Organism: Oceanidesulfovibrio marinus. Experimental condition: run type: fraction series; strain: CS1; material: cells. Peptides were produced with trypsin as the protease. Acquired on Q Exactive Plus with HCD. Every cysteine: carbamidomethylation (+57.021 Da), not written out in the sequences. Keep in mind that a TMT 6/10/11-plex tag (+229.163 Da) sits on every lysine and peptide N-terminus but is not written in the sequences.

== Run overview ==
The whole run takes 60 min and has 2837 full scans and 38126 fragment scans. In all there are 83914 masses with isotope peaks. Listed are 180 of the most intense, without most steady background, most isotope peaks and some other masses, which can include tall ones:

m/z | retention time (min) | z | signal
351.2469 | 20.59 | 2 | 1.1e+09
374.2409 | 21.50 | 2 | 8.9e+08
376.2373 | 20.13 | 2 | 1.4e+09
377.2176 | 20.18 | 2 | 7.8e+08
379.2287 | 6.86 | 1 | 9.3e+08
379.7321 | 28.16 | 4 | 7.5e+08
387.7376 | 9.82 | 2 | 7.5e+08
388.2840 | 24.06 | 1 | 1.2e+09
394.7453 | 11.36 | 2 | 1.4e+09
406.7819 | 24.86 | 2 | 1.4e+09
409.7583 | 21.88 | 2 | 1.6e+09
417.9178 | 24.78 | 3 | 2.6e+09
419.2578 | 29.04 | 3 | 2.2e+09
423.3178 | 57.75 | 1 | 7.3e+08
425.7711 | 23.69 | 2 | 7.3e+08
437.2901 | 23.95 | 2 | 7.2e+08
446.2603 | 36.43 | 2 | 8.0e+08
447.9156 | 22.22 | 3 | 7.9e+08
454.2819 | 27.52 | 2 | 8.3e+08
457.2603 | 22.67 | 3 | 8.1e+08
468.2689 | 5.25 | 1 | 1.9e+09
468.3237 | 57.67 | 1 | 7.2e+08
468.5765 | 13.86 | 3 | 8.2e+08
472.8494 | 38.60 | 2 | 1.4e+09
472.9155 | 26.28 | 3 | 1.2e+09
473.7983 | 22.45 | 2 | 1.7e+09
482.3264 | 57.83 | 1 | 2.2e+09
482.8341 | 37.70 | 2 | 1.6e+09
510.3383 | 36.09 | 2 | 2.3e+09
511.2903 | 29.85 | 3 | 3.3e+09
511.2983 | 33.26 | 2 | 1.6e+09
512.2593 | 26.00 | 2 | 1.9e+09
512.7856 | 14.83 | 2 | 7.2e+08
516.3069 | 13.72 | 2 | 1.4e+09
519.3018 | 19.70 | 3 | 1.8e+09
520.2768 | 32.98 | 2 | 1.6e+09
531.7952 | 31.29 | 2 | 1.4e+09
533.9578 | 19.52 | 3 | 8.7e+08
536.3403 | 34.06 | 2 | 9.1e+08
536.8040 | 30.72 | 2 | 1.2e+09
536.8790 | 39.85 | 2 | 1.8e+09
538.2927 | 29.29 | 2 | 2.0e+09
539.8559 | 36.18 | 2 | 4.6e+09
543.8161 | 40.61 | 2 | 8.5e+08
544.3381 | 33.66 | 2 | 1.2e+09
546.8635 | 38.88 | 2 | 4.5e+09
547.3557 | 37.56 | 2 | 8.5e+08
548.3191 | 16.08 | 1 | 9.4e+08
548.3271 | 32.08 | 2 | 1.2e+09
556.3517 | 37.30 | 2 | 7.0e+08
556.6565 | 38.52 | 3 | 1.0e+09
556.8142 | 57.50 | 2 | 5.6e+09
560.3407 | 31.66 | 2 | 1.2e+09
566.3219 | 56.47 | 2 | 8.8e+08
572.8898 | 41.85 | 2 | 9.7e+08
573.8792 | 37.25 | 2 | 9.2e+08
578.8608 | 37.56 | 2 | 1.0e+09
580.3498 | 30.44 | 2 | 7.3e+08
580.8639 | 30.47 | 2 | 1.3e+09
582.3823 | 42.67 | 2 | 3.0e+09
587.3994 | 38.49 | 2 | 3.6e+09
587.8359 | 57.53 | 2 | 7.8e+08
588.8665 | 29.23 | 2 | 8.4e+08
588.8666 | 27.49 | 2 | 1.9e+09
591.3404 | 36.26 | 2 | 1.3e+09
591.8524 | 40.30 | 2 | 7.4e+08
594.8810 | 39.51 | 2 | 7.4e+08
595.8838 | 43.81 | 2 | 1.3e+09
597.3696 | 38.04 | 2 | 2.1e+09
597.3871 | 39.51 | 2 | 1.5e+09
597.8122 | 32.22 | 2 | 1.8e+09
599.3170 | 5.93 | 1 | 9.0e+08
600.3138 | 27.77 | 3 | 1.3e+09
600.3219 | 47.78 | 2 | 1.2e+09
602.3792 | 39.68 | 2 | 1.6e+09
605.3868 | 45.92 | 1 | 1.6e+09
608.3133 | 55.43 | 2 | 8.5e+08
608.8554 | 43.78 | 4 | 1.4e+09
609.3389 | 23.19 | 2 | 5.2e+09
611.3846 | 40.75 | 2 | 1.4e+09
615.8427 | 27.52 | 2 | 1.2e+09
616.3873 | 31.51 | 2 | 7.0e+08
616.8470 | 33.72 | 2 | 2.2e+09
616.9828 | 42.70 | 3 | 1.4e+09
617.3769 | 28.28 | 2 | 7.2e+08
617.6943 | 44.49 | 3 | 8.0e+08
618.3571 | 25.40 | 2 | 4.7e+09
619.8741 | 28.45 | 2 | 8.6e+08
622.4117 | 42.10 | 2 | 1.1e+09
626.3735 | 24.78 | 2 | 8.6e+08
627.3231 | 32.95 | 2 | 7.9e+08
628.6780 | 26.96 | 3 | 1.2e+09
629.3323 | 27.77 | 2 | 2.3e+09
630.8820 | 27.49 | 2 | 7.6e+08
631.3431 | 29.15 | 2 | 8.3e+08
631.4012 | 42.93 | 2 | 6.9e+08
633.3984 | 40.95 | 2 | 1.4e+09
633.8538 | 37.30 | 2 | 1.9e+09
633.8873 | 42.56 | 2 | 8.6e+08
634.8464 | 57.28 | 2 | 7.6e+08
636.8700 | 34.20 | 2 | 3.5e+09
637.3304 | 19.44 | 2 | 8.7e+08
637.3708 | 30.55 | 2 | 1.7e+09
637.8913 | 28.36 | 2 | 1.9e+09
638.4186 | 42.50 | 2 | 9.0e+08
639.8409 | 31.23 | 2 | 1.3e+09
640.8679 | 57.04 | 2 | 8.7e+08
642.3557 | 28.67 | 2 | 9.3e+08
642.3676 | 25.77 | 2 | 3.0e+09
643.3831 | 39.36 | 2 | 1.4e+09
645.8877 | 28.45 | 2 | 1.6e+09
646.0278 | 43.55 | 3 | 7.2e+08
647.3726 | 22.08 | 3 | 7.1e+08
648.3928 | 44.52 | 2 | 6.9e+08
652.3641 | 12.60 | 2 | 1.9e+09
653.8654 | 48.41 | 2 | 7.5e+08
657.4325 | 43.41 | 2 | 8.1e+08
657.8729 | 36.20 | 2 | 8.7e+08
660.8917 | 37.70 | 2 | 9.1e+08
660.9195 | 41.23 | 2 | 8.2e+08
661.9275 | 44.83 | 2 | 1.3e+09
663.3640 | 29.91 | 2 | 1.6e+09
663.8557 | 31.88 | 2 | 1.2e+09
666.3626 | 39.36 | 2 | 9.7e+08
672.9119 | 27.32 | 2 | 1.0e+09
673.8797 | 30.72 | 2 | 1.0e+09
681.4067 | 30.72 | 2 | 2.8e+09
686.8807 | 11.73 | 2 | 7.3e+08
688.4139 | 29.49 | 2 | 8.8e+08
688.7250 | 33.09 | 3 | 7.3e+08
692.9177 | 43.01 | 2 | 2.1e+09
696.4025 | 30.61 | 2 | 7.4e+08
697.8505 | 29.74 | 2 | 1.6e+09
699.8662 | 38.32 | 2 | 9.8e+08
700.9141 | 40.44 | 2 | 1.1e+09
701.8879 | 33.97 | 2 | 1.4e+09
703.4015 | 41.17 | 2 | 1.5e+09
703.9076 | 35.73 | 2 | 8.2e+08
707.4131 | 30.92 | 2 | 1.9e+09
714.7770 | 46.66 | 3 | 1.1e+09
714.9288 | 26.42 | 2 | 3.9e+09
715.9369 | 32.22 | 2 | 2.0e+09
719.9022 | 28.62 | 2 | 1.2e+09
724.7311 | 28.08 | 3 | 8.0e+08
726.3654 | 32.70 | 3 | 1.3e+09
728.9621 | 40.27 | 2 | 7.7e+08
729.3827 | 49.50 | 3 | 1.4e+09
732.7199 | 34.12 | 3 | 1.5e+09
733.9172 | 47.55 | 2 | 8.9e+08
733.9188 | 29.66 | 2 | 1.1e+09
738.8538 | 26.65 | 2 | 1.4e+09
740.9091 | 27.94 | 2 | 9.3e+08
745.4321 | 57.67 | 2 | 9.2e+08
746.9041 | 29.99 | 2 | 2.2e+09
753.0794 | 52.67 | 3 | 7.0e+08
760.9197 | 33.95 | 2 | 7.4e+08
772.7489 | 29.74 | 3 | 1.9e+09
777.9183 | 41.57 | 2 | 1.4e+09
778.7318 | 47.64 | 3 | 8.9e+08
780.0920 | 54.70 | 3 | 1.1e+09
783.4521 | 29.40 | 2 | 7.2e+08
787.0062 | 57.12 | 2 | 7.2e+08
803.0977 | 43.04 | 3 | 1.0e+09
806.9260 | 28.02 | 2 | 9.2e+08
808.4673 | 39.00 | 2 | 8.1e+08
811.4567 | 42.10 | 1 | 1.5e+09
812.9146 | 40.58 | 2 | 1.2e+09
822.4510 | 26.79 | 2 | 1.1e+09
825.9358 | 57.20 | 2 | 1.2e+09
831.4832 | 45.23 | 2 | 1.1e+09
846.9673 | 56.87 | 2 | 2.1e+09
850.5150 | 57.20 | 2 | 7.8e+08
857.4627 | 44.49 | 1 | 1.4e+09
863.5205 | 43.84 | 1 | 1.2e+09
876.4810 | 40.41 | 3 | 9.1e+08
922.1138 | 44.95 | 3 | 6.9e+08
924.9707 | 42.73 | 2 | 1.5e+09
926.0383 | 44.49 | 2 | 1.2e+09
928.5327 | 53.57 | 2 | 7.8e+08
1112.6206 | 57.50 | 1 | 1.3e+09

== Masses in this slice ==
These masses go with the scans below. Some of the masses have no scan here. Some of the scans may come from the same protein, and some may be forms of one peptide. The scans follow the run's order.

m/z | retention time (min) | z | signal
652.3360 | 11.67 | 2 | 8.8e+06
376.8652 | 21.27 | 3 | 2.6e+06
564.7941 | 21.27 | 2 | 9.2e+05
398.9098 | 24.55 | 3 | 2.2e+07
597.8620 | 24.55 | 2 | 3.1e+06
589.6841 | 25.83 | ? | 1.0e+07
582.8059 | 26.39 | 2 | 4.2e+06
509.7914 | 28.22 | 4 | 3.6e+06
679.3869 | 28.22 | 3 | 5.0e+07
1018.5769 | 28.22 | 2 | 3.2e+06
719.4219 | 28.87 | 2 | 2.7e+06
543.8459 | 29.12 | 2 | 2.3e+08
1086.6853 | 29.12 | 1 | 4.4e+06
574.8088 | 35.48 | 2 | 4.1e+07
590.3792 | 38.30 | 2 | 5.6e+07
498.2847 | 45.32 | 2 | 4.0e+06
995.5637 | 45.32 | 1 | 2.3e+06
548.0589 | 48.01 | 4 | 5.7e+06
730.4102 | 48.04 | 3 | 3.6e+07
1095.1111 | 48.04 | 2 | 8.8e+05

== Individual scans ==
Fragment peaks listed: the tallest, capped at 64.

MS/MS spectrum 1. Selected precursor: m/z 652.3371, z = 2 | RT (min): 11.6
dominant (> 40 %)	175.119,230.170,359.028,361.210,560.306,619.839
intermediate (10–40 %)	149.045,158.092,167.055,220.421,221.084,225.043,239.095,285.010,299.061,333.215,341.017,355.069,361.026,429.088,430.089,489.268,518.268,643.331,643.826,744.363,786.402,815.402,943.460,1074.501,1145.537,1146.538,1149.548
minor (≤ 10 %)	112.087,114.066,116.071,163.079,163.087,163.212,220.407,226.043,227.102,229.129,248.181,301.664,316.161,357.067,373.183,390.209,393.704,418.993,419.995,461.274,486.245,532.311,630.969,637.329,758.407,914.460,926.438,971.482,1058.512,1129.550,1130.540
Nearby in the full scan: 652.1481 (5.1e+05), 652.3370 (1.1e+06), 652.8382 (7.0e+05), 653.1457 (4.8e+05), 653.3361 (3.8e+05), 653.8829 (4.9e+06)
Peptide call: MQAPEQGSAR (firm, 99%)
Source protein: histidine kinase (E8L03_12605, A0ABX6NJ61)
Ions assigned: y1 = 175.119, y4 = 390.209, y5 = 518.268, y7 = 744.363, y8 = 815.402, y9 = 943.460, b1 = 361.210, b2 = 489.268, b3 = 560.306, b5 = 786.402, b6 = 914.460, b7 = 971.482, b8 = 1058.512, b9 = 1129.550, y1-NH3 = 158.092, y2-NH3 = 229.129, y3-NH3 = 316.161, y4-NH3 = 373.183, y9-NH3 = 926.438, a1 = 333.215, a2 = 461.274, a3 = 532.311, a5 = 758.407, p-H2O++ = 643.331, p-NH3++ = 643.826, imm. R-NH3 = 112.087, tag ion = 230.170

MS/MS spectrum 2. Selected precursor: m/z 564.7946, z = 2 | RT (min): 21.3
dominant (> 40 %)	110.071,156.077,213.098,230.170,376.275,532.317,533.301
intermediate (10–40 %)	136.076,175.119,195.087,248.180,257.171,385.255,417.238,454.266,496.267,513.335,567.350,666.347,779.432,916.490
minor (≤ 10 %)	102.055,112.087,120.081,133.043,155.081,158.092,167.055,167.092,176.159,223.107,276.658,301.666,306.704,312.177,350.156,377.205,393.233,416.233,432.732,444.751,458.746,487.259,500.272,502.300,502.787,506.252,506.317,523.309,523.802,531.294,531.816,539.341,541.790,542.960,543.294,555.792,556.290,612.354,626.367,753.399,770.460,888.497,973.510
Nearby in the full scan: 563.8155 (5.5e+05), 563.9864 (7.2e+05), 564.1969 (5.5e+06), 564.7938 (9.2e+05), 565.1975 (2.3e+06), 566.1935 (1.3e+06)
Peptide call: YLCLHGH (firm, 98%)
Source protein: DUF3536 domain-containing protein (DQK91_14060, A0A6P1ZH06)
Ions assigned: y1 = 156.077, y2 = 213.098, y3 = 350.156, b1 = 393.233, b2 = 506.317, b3 = 666.347, b4 = 779.432, b5 = 916.490, b5++ = 458.746, b6 = 973.510, b6++ = 487.259, y2-H2O = 195.087, a5 = 888.497, p-H2O++ = 555.792, imm. H = 110.071, imm. C(cam) = 133.043, imm. Y = 136.076, tag ion = 230.170

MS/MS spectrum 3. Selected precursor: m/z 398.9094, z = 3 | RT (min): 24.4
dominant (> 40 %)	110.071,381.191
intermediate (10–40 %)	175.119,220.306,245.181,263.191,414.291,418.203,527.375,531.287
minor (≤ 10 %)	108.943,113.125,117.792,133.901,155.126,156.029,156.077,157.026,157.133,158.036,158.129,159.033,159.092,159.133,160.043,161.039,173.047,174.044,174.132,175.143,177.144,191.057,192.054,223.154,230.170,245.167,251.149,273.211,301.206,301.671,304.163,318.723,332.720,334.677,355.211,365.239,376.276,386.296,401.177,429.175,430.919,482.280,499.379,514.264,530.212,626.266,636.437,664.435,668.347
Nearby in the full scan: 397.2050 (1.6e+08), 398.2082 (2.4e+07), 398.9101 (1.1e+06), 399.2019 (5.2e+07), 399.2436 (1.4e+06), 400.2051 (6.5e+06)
Peptide call: ALLHINER (firm, 99%)
Source protein: histidine kinase (E8L03_12605, A0ABX6NJ61)
Ions assigned: y1 = 175.119, y2 = 304.163, y3 = 418.203, y4 = 531.287, y5 = 668.347, y5++ = 334.677, b1 = 301.206, b2 = 414.291, b3 = 527.375, b4 = 664.435, b4++ = 332.720, y3-NH3 = 401.177, y4-NH3 = 514.264, a1 = 273.211, a2 = 386.296, a3 = 499.379, a4 = 636.437, int. LH-CO = 223.154, int. LH = 251.149, imm. H = 110.071, tag ion = 230.170

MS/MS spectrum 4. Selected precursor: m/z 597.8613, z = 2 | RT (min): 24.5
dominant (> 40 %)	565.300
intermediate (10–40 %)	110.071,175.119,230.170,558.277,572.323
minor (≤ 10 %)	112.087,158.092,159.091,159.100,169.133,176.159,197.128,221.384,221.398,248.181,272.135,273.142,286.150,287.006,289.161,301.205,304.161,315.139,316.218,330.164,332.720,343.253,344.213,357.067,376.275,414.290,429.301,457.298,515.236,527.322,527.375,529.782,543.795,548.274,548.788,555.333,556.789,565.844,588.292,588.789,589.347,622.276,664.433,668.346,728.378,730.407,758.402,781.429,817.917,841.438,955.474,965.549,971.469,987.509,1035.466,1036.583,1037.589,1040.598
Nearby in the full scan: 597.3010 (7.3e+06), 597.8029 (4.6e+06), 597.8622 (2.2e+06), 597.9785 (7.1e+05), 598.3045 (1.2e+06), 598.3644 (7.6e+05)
The same neutral mass as scan 3, at another charge and at about the same time. The peaks in common include scan 3's b1, b2, b3, b4, b4++, y1, y2 and y5.
Peptide call: ALLHINER (firm, 99%)
Source protein: histidine kinase (E8L03_12605, A0ABX6NJ61)
Ions assigned: y1 = 175.119, y2 = 304.161, y5 = 668.346, y6 = 781.429, b1 = 301.205, b2 = 414.290, b3 = 527.375, b4 = 664.433, b4++ = 332.720, y1-NH3 = 158.092, y2-H2O = 286.150, p-NH3++ = 589.347, imm. H = 110.071, imm. R-NH3 = 112.087, tag ion = 230.170

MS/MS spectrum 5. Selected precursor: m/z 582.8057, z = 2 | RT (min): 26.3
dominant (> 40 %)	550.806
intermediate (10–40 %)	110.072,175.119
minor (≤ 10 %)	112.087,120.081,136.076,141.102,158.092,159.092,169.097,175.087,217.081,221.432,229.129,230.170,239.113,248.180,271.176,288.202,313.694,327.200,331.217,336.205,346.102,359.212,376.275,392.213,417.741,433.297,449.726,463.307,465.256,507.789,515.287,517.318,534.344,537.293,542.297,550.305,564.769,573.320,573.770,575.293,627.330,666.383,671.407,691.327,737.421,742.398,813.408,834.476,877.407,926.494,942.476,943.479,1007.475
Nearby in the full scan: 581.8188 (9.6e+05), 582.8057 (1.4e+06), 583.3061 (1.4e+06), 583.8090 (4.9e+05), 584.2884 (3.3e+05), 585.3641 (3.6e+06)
Peptide call: EAM[Oxidation]NWLR (good, 90%)
Source protein: DUF3536 domain-containing protein (DQK91_14060, A0A6P1ZH06)
Ions assigned: y1 = 175.119, y2 = 288.202, b1 = 359.212, b4 = 691.327, b5 = 877.407, y1-NH3 = 158.092, y2-NH3 = 271.176, y6-CH4SO = 742.398, b4-CH4SO = 627.330, b5-CH4SO = 813.408, b6-CH4SO = 926.494, a1 = 331.217, p-CH4SO++ = 550.806, imm. R-NH3 = 112.087, imm. W = 159.092, tag ion = 230.170

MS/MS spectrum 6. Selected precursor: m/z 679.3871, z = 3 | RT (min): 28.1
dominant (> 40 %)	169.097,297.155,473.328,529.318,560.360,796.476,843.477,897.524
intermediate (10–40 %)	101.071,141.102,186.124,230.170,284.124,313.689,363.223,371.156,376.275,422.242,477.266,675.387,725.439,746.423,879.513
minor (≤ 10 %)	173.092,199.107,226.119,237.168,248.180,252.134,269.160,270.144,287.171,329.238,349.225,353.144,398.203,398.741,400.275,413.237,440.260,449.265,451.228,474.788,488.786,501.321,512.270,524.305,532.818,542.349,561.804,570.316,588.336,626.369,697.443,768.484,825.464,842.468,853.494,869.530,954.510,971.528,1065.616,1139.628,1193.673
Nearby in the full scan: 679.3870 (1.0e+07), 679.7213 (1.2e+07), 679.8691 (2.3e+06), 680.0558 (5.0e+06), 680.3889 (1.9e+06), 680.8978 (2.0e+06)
Peptide call: VAEPVATPAQPADSPK (firm, 99%)
Source protein: DUF3536 domain-containing protein (DQK91_14060, A0A6P1ZH06)
Ions assigned: y1 = 376.275, y2 = 473.328, y2++ = 237.168, y3 = 560.360, y4 = 675.387, y5 = 746.423, y6 = 843.477, y6++ = 422.242, y7 = 971.528, y9 = 1139.628, y9++ = 570.316, b1 = 329.238, b2 = 400.275, b3 = 529.318, b4 = 626.369, b5 = 725.439, b6 = 796.476, b7 = 897.524, b9 = 1065.616, b10 = 1193.673, y3-H2O = 542.349, y6-H2O = 825.464, y6-H2O++ = 413.237, y7-NH3 = 954.510, y7-H2O++ = 477.266, y9-NH3++ = 561.804, b7-H2O = 879.513, a3 = 501.321, a5 = 697.443, a6 = 768.484, a7 = 869.530, int. PA-CO = 141.102, int. PA = 169.097, int. AT = 173.092, int. TP = 199.107, int. QP = 226.119, int. ATP-H2O = 252.134, int. ATP = 270.144, int. PAD = 284.124, int. PAQ = 297.155, int. PADS = 371.156, int. TPAQ = 398.203, imm. Q = 101.071, tag ion = 230.170

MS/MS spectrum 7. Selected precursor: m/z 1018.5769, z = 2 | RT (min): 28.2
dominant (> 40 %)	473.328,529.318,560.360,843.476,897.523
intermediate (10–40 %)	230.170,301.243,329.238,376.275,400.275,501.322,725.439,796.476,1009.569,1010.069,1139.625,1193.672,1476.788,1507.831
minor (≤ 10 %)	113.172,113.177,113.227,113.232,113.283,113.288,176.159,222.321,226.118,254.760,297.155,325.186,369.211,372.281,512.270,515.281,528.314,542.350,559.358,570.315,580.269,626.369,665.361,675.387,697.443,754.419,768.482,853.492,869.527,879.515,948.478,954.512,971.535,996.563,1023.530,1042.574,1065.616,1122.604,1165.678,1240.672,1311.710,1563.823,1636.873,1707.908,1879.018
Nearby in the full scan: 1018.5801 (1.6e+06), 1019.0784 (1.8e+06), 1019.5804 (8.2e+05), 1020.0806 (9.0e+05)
The same neutral mass as scan 6, at another charge and at about the same time. The peaks in common include that scan's y1, y2, y3, y4, y6, y7, y9 and y9++.
Peptide call: VAEPVATPAQPADSPK (firm, 99%)
Source protein: DUF3536 domain-containing protein (DQK91_14060, A0A6P1ZH06)
Ions assigned: y1 = 376.275, y2 = 473.328, y3 = 560.360, y4 = 675.387, y6 = 843.476, y7 = 971.535, y8 = 1042.574, y9 = 1139.625, y9++ = 570.315, y10 = 1240.672, y11 = 1311.710, y13 = 1507.831, y13++ = 754.419, y14 = 1636.873, y15 = 1707.908, b1 = 329.238, b2 = 400.275, b3 = 529.318, b4 = 626.369, b5 = 725.439, b6 = 796.476, b7 = 897.523, b9 = 1065.616, b10 = 1193.672, b13 = 1476.788, b14 = 1563.823, y3-H2O = 542.350, y7-NH3 = 954.512, y9-NH3 = 1122.604, b7-H2O = 879.515, a1 = 301.243, a2 = 372.281, a3 = 501.322, a5 = 697.443, a6 = 768.482, a7 = 869.527, a10 = 1165.678, p-H2O++ = 1009.569, p-NH3++ = 1010.069, int. QP = 226.118, int. PAQ = 297.155, int. PVAT = 369.211, int. PAQPAD = 580.269, tag ion = 230.170

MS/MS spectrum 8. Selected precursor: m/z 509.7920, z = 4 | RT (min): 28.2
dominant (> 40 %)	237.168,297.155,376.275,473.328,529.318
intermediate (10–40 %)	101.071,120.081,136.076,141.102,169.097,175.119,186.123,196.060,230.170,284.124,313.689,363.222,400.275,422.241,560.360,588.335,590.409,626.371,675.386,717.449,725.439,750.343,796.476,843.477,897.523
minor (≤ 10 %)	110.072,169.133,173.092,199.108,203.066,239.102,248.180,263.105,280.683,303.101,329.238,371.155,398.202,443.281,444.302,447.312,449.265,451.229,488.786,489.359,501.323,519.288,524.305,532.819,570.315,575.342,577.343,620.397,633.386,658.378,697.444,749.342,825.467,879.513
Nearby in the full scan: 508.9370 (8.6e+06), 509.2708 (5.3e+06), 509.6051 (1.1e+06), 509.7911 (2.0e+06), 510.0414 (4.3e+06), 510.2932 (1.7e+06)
Same neutral mass as scan 7, in a different charge state and at about the same time. Recurring here: scan 7's b6, b7, y1, y2, y3, y4, y6 and y9++.
Peptide call: VAEPVATPAQPADSPK (firm, 99%)
Source protein: DUF3536 domain-containing protein (DQK91_14060, A0A6P1ZH06)
Ions assigned: y1 = 376.275, y2 = 473.328, y2++ = 237.168, y3 = 560.360, y3++ = 280.683, y4 = 675.386, y6 = 843.477, y6++ = 422.241, y9++ = 570.315, b1 = 329.238, b2 = 400.275, b3 = 529.318, b4 = 626.371, b5 = 725.439, b6 = 796.476, b7 = 897.523, y6-H2O = 825.467, b7-H2O = 879.513, a3 = 501.323, a5 = 697.444, int. PA-CO = 141.102, int. PA = 169.097, int. AT = 173.092, int. TP = 199.108, int. DS = 203.066, int. PAD = 284.124, int. PAQ = 297.155, int. PADS = 371.155, int. TPAQ = 398.202, imm. Q = 101.071, tag ion = 230.170

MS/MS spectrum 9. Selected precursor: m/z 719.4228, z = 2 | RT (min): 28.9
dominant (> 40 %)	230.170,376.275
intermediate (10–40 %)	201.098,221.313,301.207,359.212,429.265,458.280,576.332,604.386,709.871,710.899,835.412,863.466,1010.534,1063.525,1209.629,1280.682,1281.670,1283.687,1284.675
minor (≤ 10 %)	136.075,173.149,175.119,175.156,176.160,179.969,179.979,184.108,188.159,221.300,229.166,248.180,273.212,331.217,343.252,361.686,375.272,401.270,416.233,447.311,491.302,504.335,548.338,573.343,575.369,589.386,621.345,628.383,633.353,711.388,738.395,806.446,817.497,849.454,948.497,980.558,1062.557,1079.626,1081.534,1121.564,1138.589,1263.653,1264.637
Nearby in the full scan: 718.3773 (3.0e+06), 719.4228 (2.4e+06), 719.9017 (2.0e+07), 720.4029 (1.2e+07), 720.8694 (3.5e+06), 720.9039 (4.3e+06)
Peptide call: EVYVENVK (good, 95%)
Source protein: DUF3536 domain-containing protein (DQK91_14060, A0A6P1ZH06)
Ions assigned: y1 = 376.275, y3 = 589.386, y5 = 817.497, y6 = 980.558, y7 = 1079.626, b1 = 359.212, b2 = 458.280, b3 = 621.345, b5 = 849.454, b7 = 1062.557, a1 = 331.217, imm. Y = 136.075, tag ion = 230.170

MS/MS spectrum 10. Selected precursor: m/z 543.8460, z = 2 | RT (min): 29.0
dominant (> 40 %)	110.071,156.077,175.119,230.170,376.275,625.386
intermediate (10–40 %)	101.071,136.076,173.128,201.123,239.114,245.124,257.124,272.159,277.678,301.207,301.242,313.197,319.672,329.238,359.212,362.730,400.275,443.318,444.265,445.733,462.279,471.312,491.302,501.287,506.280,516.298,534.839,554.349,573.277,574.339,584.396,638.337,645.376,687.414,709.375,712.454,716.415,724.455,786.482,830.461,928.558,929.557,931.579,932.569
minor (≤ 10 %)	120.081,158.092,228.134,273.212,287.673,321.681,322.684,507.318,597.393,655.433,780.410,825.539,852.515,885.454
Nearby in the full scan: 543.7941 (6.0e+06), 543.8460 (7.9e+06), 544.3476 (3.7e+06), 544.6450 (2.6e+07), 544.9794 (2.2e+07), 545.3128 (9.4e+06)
Peptide call: AVAIAGISR (firm, 99%)
Source protein: Response regulator (DQK91_00740, A0A6P1ZPL4)
Ions assigned: y1 = 175.119, y7 = 687.414, y8 = 786.482, b1 = 301.207, b2 = 400.275, b3 = 471.312, b4 = 584.396, b5 = 655.433, b6 = 712.454, b7 = 825.539, y1-NH3 = 158.092, y2-NH3 = 245.124, a1 = 273.212, a3 = 443.318, p-H2O++ = 534.839, tag ion = 230.170
Probable co-eluting peptide: VPQAVQAAM[Oxidation]DK (3+, m/z 544.64): y1 = 376.275, y2 = 491.302, b3 = 554.349, b4 = 625.386, y3 = 638.337, y4 = 709.375, b5 = 724.455, y5 = 780.410, b6 = 852.515

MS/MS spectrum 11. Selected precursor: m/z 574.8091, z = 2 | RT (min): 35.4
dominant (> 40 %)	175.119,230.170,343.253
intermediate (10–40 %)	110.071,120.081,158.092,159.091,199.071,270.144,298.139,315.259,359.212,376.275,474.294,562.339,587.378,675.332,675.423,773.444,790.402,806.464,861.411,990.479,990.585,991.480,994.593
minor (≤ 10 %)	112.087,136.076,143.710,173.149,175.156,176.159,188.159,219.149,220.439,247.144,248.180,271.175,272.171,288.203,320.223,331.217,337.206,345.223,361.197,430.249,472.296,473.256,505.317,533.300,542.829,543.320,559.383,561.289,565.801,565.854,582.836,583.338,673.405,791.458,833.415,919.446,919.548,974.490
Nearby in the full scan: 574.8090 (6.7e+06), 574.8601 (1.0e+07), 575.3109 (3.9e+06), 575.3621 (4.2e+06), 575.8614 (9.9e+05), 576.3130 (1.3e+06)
Against scan 5, the neutral mass is about 15.99 Da lighter. Recurring here: that scan's b1, y1 and y2. Moved by the same mass: that scan's b4 to 675.332, b5 to 861.411.
Peptide call: EAMNWLR (firm, 99%)
Source protein: DUF3536 domain-containing protein (DQK91_14060, A0A6P1ZH06)
Ions assigned: y1 = 175.119, y2 = 288.203, y6 = 790.402, b1 = 359.212, b2 = 430.249, b3 = 561.289, b4 = 675.332, b5 = 861.411, b6 = 974.490, y1-NH3 = 158.092, y2-NH3 = 271.175, a1 = 331.217, a5 = 833.415, p-H2O++ = 565.801, imm. R-NH3 = 112.087, imm. W = 159.091, tag ion = 230.170

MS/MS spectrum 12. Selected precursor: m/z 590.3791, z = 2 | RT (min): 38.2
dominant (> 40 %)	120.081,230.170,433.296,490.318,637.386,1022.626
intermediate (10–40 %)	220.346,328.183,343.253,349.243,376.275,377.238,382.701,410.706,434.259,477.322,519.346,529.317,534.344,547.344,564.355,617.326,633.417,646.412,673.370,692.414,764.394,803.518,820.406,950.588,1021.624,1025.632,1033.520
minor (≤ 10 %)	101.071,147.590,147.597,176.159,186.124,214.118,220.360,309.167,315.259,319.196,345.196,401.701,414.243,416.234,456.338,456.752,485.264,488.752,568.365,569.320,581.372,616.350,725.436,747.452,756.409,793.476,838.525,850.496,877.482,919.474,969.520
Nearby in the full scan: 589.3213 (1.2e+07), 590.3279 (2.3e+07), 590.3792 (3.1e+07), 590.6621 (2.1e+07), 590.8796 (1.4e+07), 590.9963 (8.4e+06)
Peptide call: FGLVTGK (firm, 99%)
Source protein: DUF3536 domain-containing protein (DQK91_14060, A0A6P1ZH06)
Ions assigned: y1 = 376.275, y2 = 433.296, y3 = 534.344, y4 = 633.417, y6 = 803.518, b1 = 377.238, b2 = 434.259, b3 = 547.344, b4 = 646.412, b5 = 747.452, a1 = 349.243, a3 = 519.346, p-H2O++ = 581.372, imm. F = 120.081, tag ion = 230.170
Probable co-eluting peptide: DAISGM[Oxidation]VGGVFGGK (3+, m/z 590.33): b2 = 416.234, y3 = 490.318, b3 = 529.317, b4 = 616.350, y4 = 637.386, b5 = 673.370, y6 = 793.476, b6 = 820.406, y7 = 850.496, b7 = 919.474, b9 = 1033.520

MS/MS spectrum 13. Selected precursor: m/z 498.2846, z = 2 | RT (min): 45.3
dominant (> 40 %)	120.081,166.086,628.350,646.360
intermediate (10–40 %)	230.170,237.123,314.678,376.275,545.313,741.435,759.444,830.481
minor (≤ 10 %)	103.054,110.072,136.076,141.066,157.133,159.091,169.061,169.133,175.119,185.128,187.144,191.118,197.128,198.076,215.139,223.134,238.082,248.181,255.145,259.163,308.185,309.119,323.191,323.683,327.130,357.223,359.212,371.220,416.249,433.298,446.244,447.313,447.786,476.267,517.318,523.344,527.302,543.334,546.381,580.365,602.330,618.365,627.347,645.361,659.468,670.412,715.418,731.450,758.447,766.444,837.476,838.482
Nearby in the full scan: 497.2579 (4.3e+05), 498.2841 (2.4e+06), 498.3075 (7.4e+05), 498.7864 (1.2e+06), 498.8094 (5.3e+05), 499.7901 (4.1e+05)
Peptide call: ESVTIAF (firm, 99%)
Source protein: DUF3536 domain-containing protein (DQK91_14060, A0A6P1ZH06)
Ions assigned: y1 = 166.086, y2 = 237.123, b1 = 359.212, b2 = 446.244, b3 = 545.313, b4 = 646.360, b5 = 759.444, b6 = 830.481, b3-H2O = 527.302, b4-H2O = 628.350, b5-H2O = 741.435, a3 = 517.318, a4 = 618.365, a5 = 731.450, int. IA-CO = 157.133, int. IA = 185.128, int. TI-CO = 187.144, int. TI-H2O = 197.128, int. TI = 215.139, imm. F = 120.081, tag ion = 230.170

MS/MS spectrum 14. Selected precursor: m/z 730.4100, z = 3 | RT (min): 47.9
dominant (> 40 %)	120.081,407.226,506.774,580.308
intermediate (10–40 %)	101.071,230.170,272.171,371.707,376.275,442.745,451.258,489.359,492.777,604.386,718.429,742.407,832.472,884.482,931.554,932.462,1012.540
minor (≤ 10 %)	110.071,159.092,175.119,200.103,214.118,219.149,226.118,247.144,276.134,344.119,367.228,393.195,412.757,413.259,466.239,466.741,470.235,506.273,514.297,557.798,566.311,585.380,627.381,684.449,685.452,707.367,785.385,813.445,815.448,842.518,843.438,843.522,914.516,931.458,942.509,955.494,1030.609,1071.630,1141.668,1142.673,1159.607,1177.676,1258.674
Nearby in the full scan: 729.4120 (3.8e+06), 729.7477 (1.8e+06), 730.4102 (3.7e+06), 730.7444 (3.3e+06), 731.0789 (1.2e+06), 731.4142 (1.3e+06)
Peptide call: HFLDAAQFVVNNDLK (firm, 99%)
Source protein: DUF3536 domain-containing protein (DQK91_14060, A0A6P1ZH06)
Ions assigned: y1 = 376.275, y2 = 489.359, y3 = 604.386, y4 = 718.429, y5 = 832.472, y7 = 1030.609, y8 = 1177.676, b1 = 367.228, b2 = 514.297, b3 = 627.381, b4 = 742.407, b4++ = 371.707, b5 = 813.445, b5++ = 407.226, b6 = 884.482, b6++ = 442.745, b7 = 1012.540, b7++ = 506.774, b8 = 1159.607, b8++ = 580.308, b9 = 1258.674, y5-NH3 = 815.448, y6-NH3 = 914.516, int. AQ = 200.103, int. VN = 214.118, int. FV-CO = 219.149, int. FV = 247.144, int. QF = 276.134, int. NND = 344.119, imm. Q = 101.071, imm. H = 110.071, imm. F = 120.081, tag ion = 230.170

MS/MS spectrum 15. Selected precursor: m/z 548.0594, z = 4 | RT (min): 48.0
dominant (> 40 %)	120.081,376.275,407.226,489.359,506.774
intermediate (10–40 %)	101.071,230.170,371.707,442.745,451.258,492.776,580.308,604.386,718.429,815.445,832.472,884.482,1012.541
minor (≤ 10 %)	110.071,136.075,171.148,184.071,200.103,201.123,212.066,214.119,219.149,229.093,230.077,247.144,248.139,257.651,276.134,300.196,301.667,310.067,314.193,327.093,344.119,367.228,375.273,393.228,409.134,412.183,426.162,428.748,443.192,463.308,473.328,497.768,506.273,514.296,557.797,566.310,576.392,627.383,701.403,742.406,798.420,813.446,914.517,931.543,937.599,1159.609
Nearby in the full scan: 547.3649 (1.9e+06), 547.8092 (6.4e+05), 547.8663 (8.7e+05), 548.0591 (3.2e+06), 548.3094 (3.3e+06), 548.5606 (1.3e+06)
Same neutral mass as scan 14, at another charge and at about the same time. Recurring here: that scan's b7++, b8, b8++, y1, y2, y3, y4 and y5.
Peptide call: HFLDAAQFVVNNDLK (firm, 99%)
Source protein: DUF3536 domain-containing protein (DQK91_14060, A0A6P1ZH06)
Ions assigned: y1 = 376.275, y2 = 489.359, y3 = 604.386, y4 = 718.429, y5 = 832.472, y6 = 931.543, b1 = 367.228, b2 = 514.296, b2++ = 257.651, b3 = 627.383, b3++ = 314.193, b4 = 742.406, b4++ = 371.707, b5 = 813.446, b5++ = 407.226, b6 = 884.482, b6++ = 442.745, b7 = 1012.541, b7++ = 506.774, b8 = 1159.609, b8++ = 580.308, y4-NH3 = 701.403, y5-NH3 = 815.445, y6-NH3 = 914.517, b7-H2O++ = 497.768, int. AQ = 200.103, int. VN = 214.119, int. FV-CO = 219.149, int. NN = 229.093, int. ND = 230.077, int. FV = 247.144, int. QF-CO = 248.139, int. QF = 276.134, int. NND = 344.119, imm. Q = 101.071, imm. H = 110.071, imm. F = 120.081, tag ion = 230.170

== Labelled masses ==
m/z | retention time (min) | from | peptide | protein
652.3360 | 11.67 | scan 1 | MQAPEQGSAR | histidine kinase (A0ABX6NJ61)
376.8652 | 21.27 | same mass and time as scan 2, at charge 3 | YLCLHGH | DUF3536 domain-containing protein (A0A6P1ZH06)
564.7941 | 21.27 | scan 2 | YLCLHGH | DUF3536 domain-containing protein (A0A6P1ZH06)
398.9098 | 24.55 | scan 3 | ALLHINER | histidine kinase (A0ABX6NJ61)
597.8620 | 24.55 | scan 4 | ALLHINER | histidine kinase (A0ABX6NJ61)
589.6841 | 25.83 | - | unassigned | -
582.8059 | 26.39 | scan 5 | EAM[Oxidation]NWLR | DUF3536 domain-containing protein (A0A6P1ZH06)
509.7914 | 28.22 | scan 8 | VAEPVATPAQPADSPK | DUF3536 domain-containing protein (A0A6P1ZH06)
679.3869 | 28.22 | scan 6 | VAEPVATPAQPADSPK | DUF3536 domain-containing protein (A0A6P1ZH06)
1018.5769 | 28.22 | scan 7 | VAEPVATPAQPADSPK | DUF3536 domain-containing protein (A0A6P1ZH06)
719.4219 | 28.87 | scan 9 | EVYVENVK | DUF3536 domain-containing protein (A0A6P1ZH06)
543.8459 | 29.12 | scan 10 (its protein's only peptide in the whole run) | AVAIAGISR | Response regulator (A0A6P1ZPL4) (rests on one peptide)
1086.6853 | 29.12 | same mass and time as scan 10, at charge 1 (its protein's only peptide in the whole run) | AVAIAGISR | Response regulator (A0A6P1ZPL4) (rests on one peptide)
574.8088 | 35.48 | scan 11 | EAMNWLR | DUF3536 domain-containing protein (A0A6P1ZH06)
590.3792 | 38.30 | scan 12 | FGLVTGK | DUF3536 domain-containing protein (A0A6P1ZH06)
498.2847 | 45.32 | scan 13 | ESVTIAF | DUF3536 domain-containing protein (A0A6P1ZH06)
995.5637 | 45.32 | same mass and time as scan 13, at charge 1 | ESVTIAF | DUF3536 domain-containing protein (A0A6P1ZH06)
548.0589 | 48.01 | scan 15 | HFLDAAQFVVNNDLK | DUF3536 domain-containing protein (A0A6P1ZH06)
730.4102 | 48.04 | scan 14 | HFLDAAQFVVNNDLK | DUF3536 domain-containing protein (A0A6P1ZH06)
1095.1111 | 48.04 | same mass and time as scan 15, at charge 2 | HFLDAAQFVVNNDLK | DUF3536 domain-containing protein (A0A6P1ZH06)

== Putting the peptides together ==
- Scans 1, 3 and 4: 2 peptides of histidine kinase (E8L03_12605, A0ABX6NJ61). These scans cover residues 123-130 and 780-789 of its 1125 residues.
- Scans 2, 5, 6, 7, 8, 9, 11, 12, 13, 14 and 15: 7 peptides of DUF3536 domain-containing protein (DQK91_14060, A0A6P1ZH06). These scans cover residues 4-10, 183-198, 370-376, 505-512, 558-564, 574-580 and 688-702 of its 825 residues.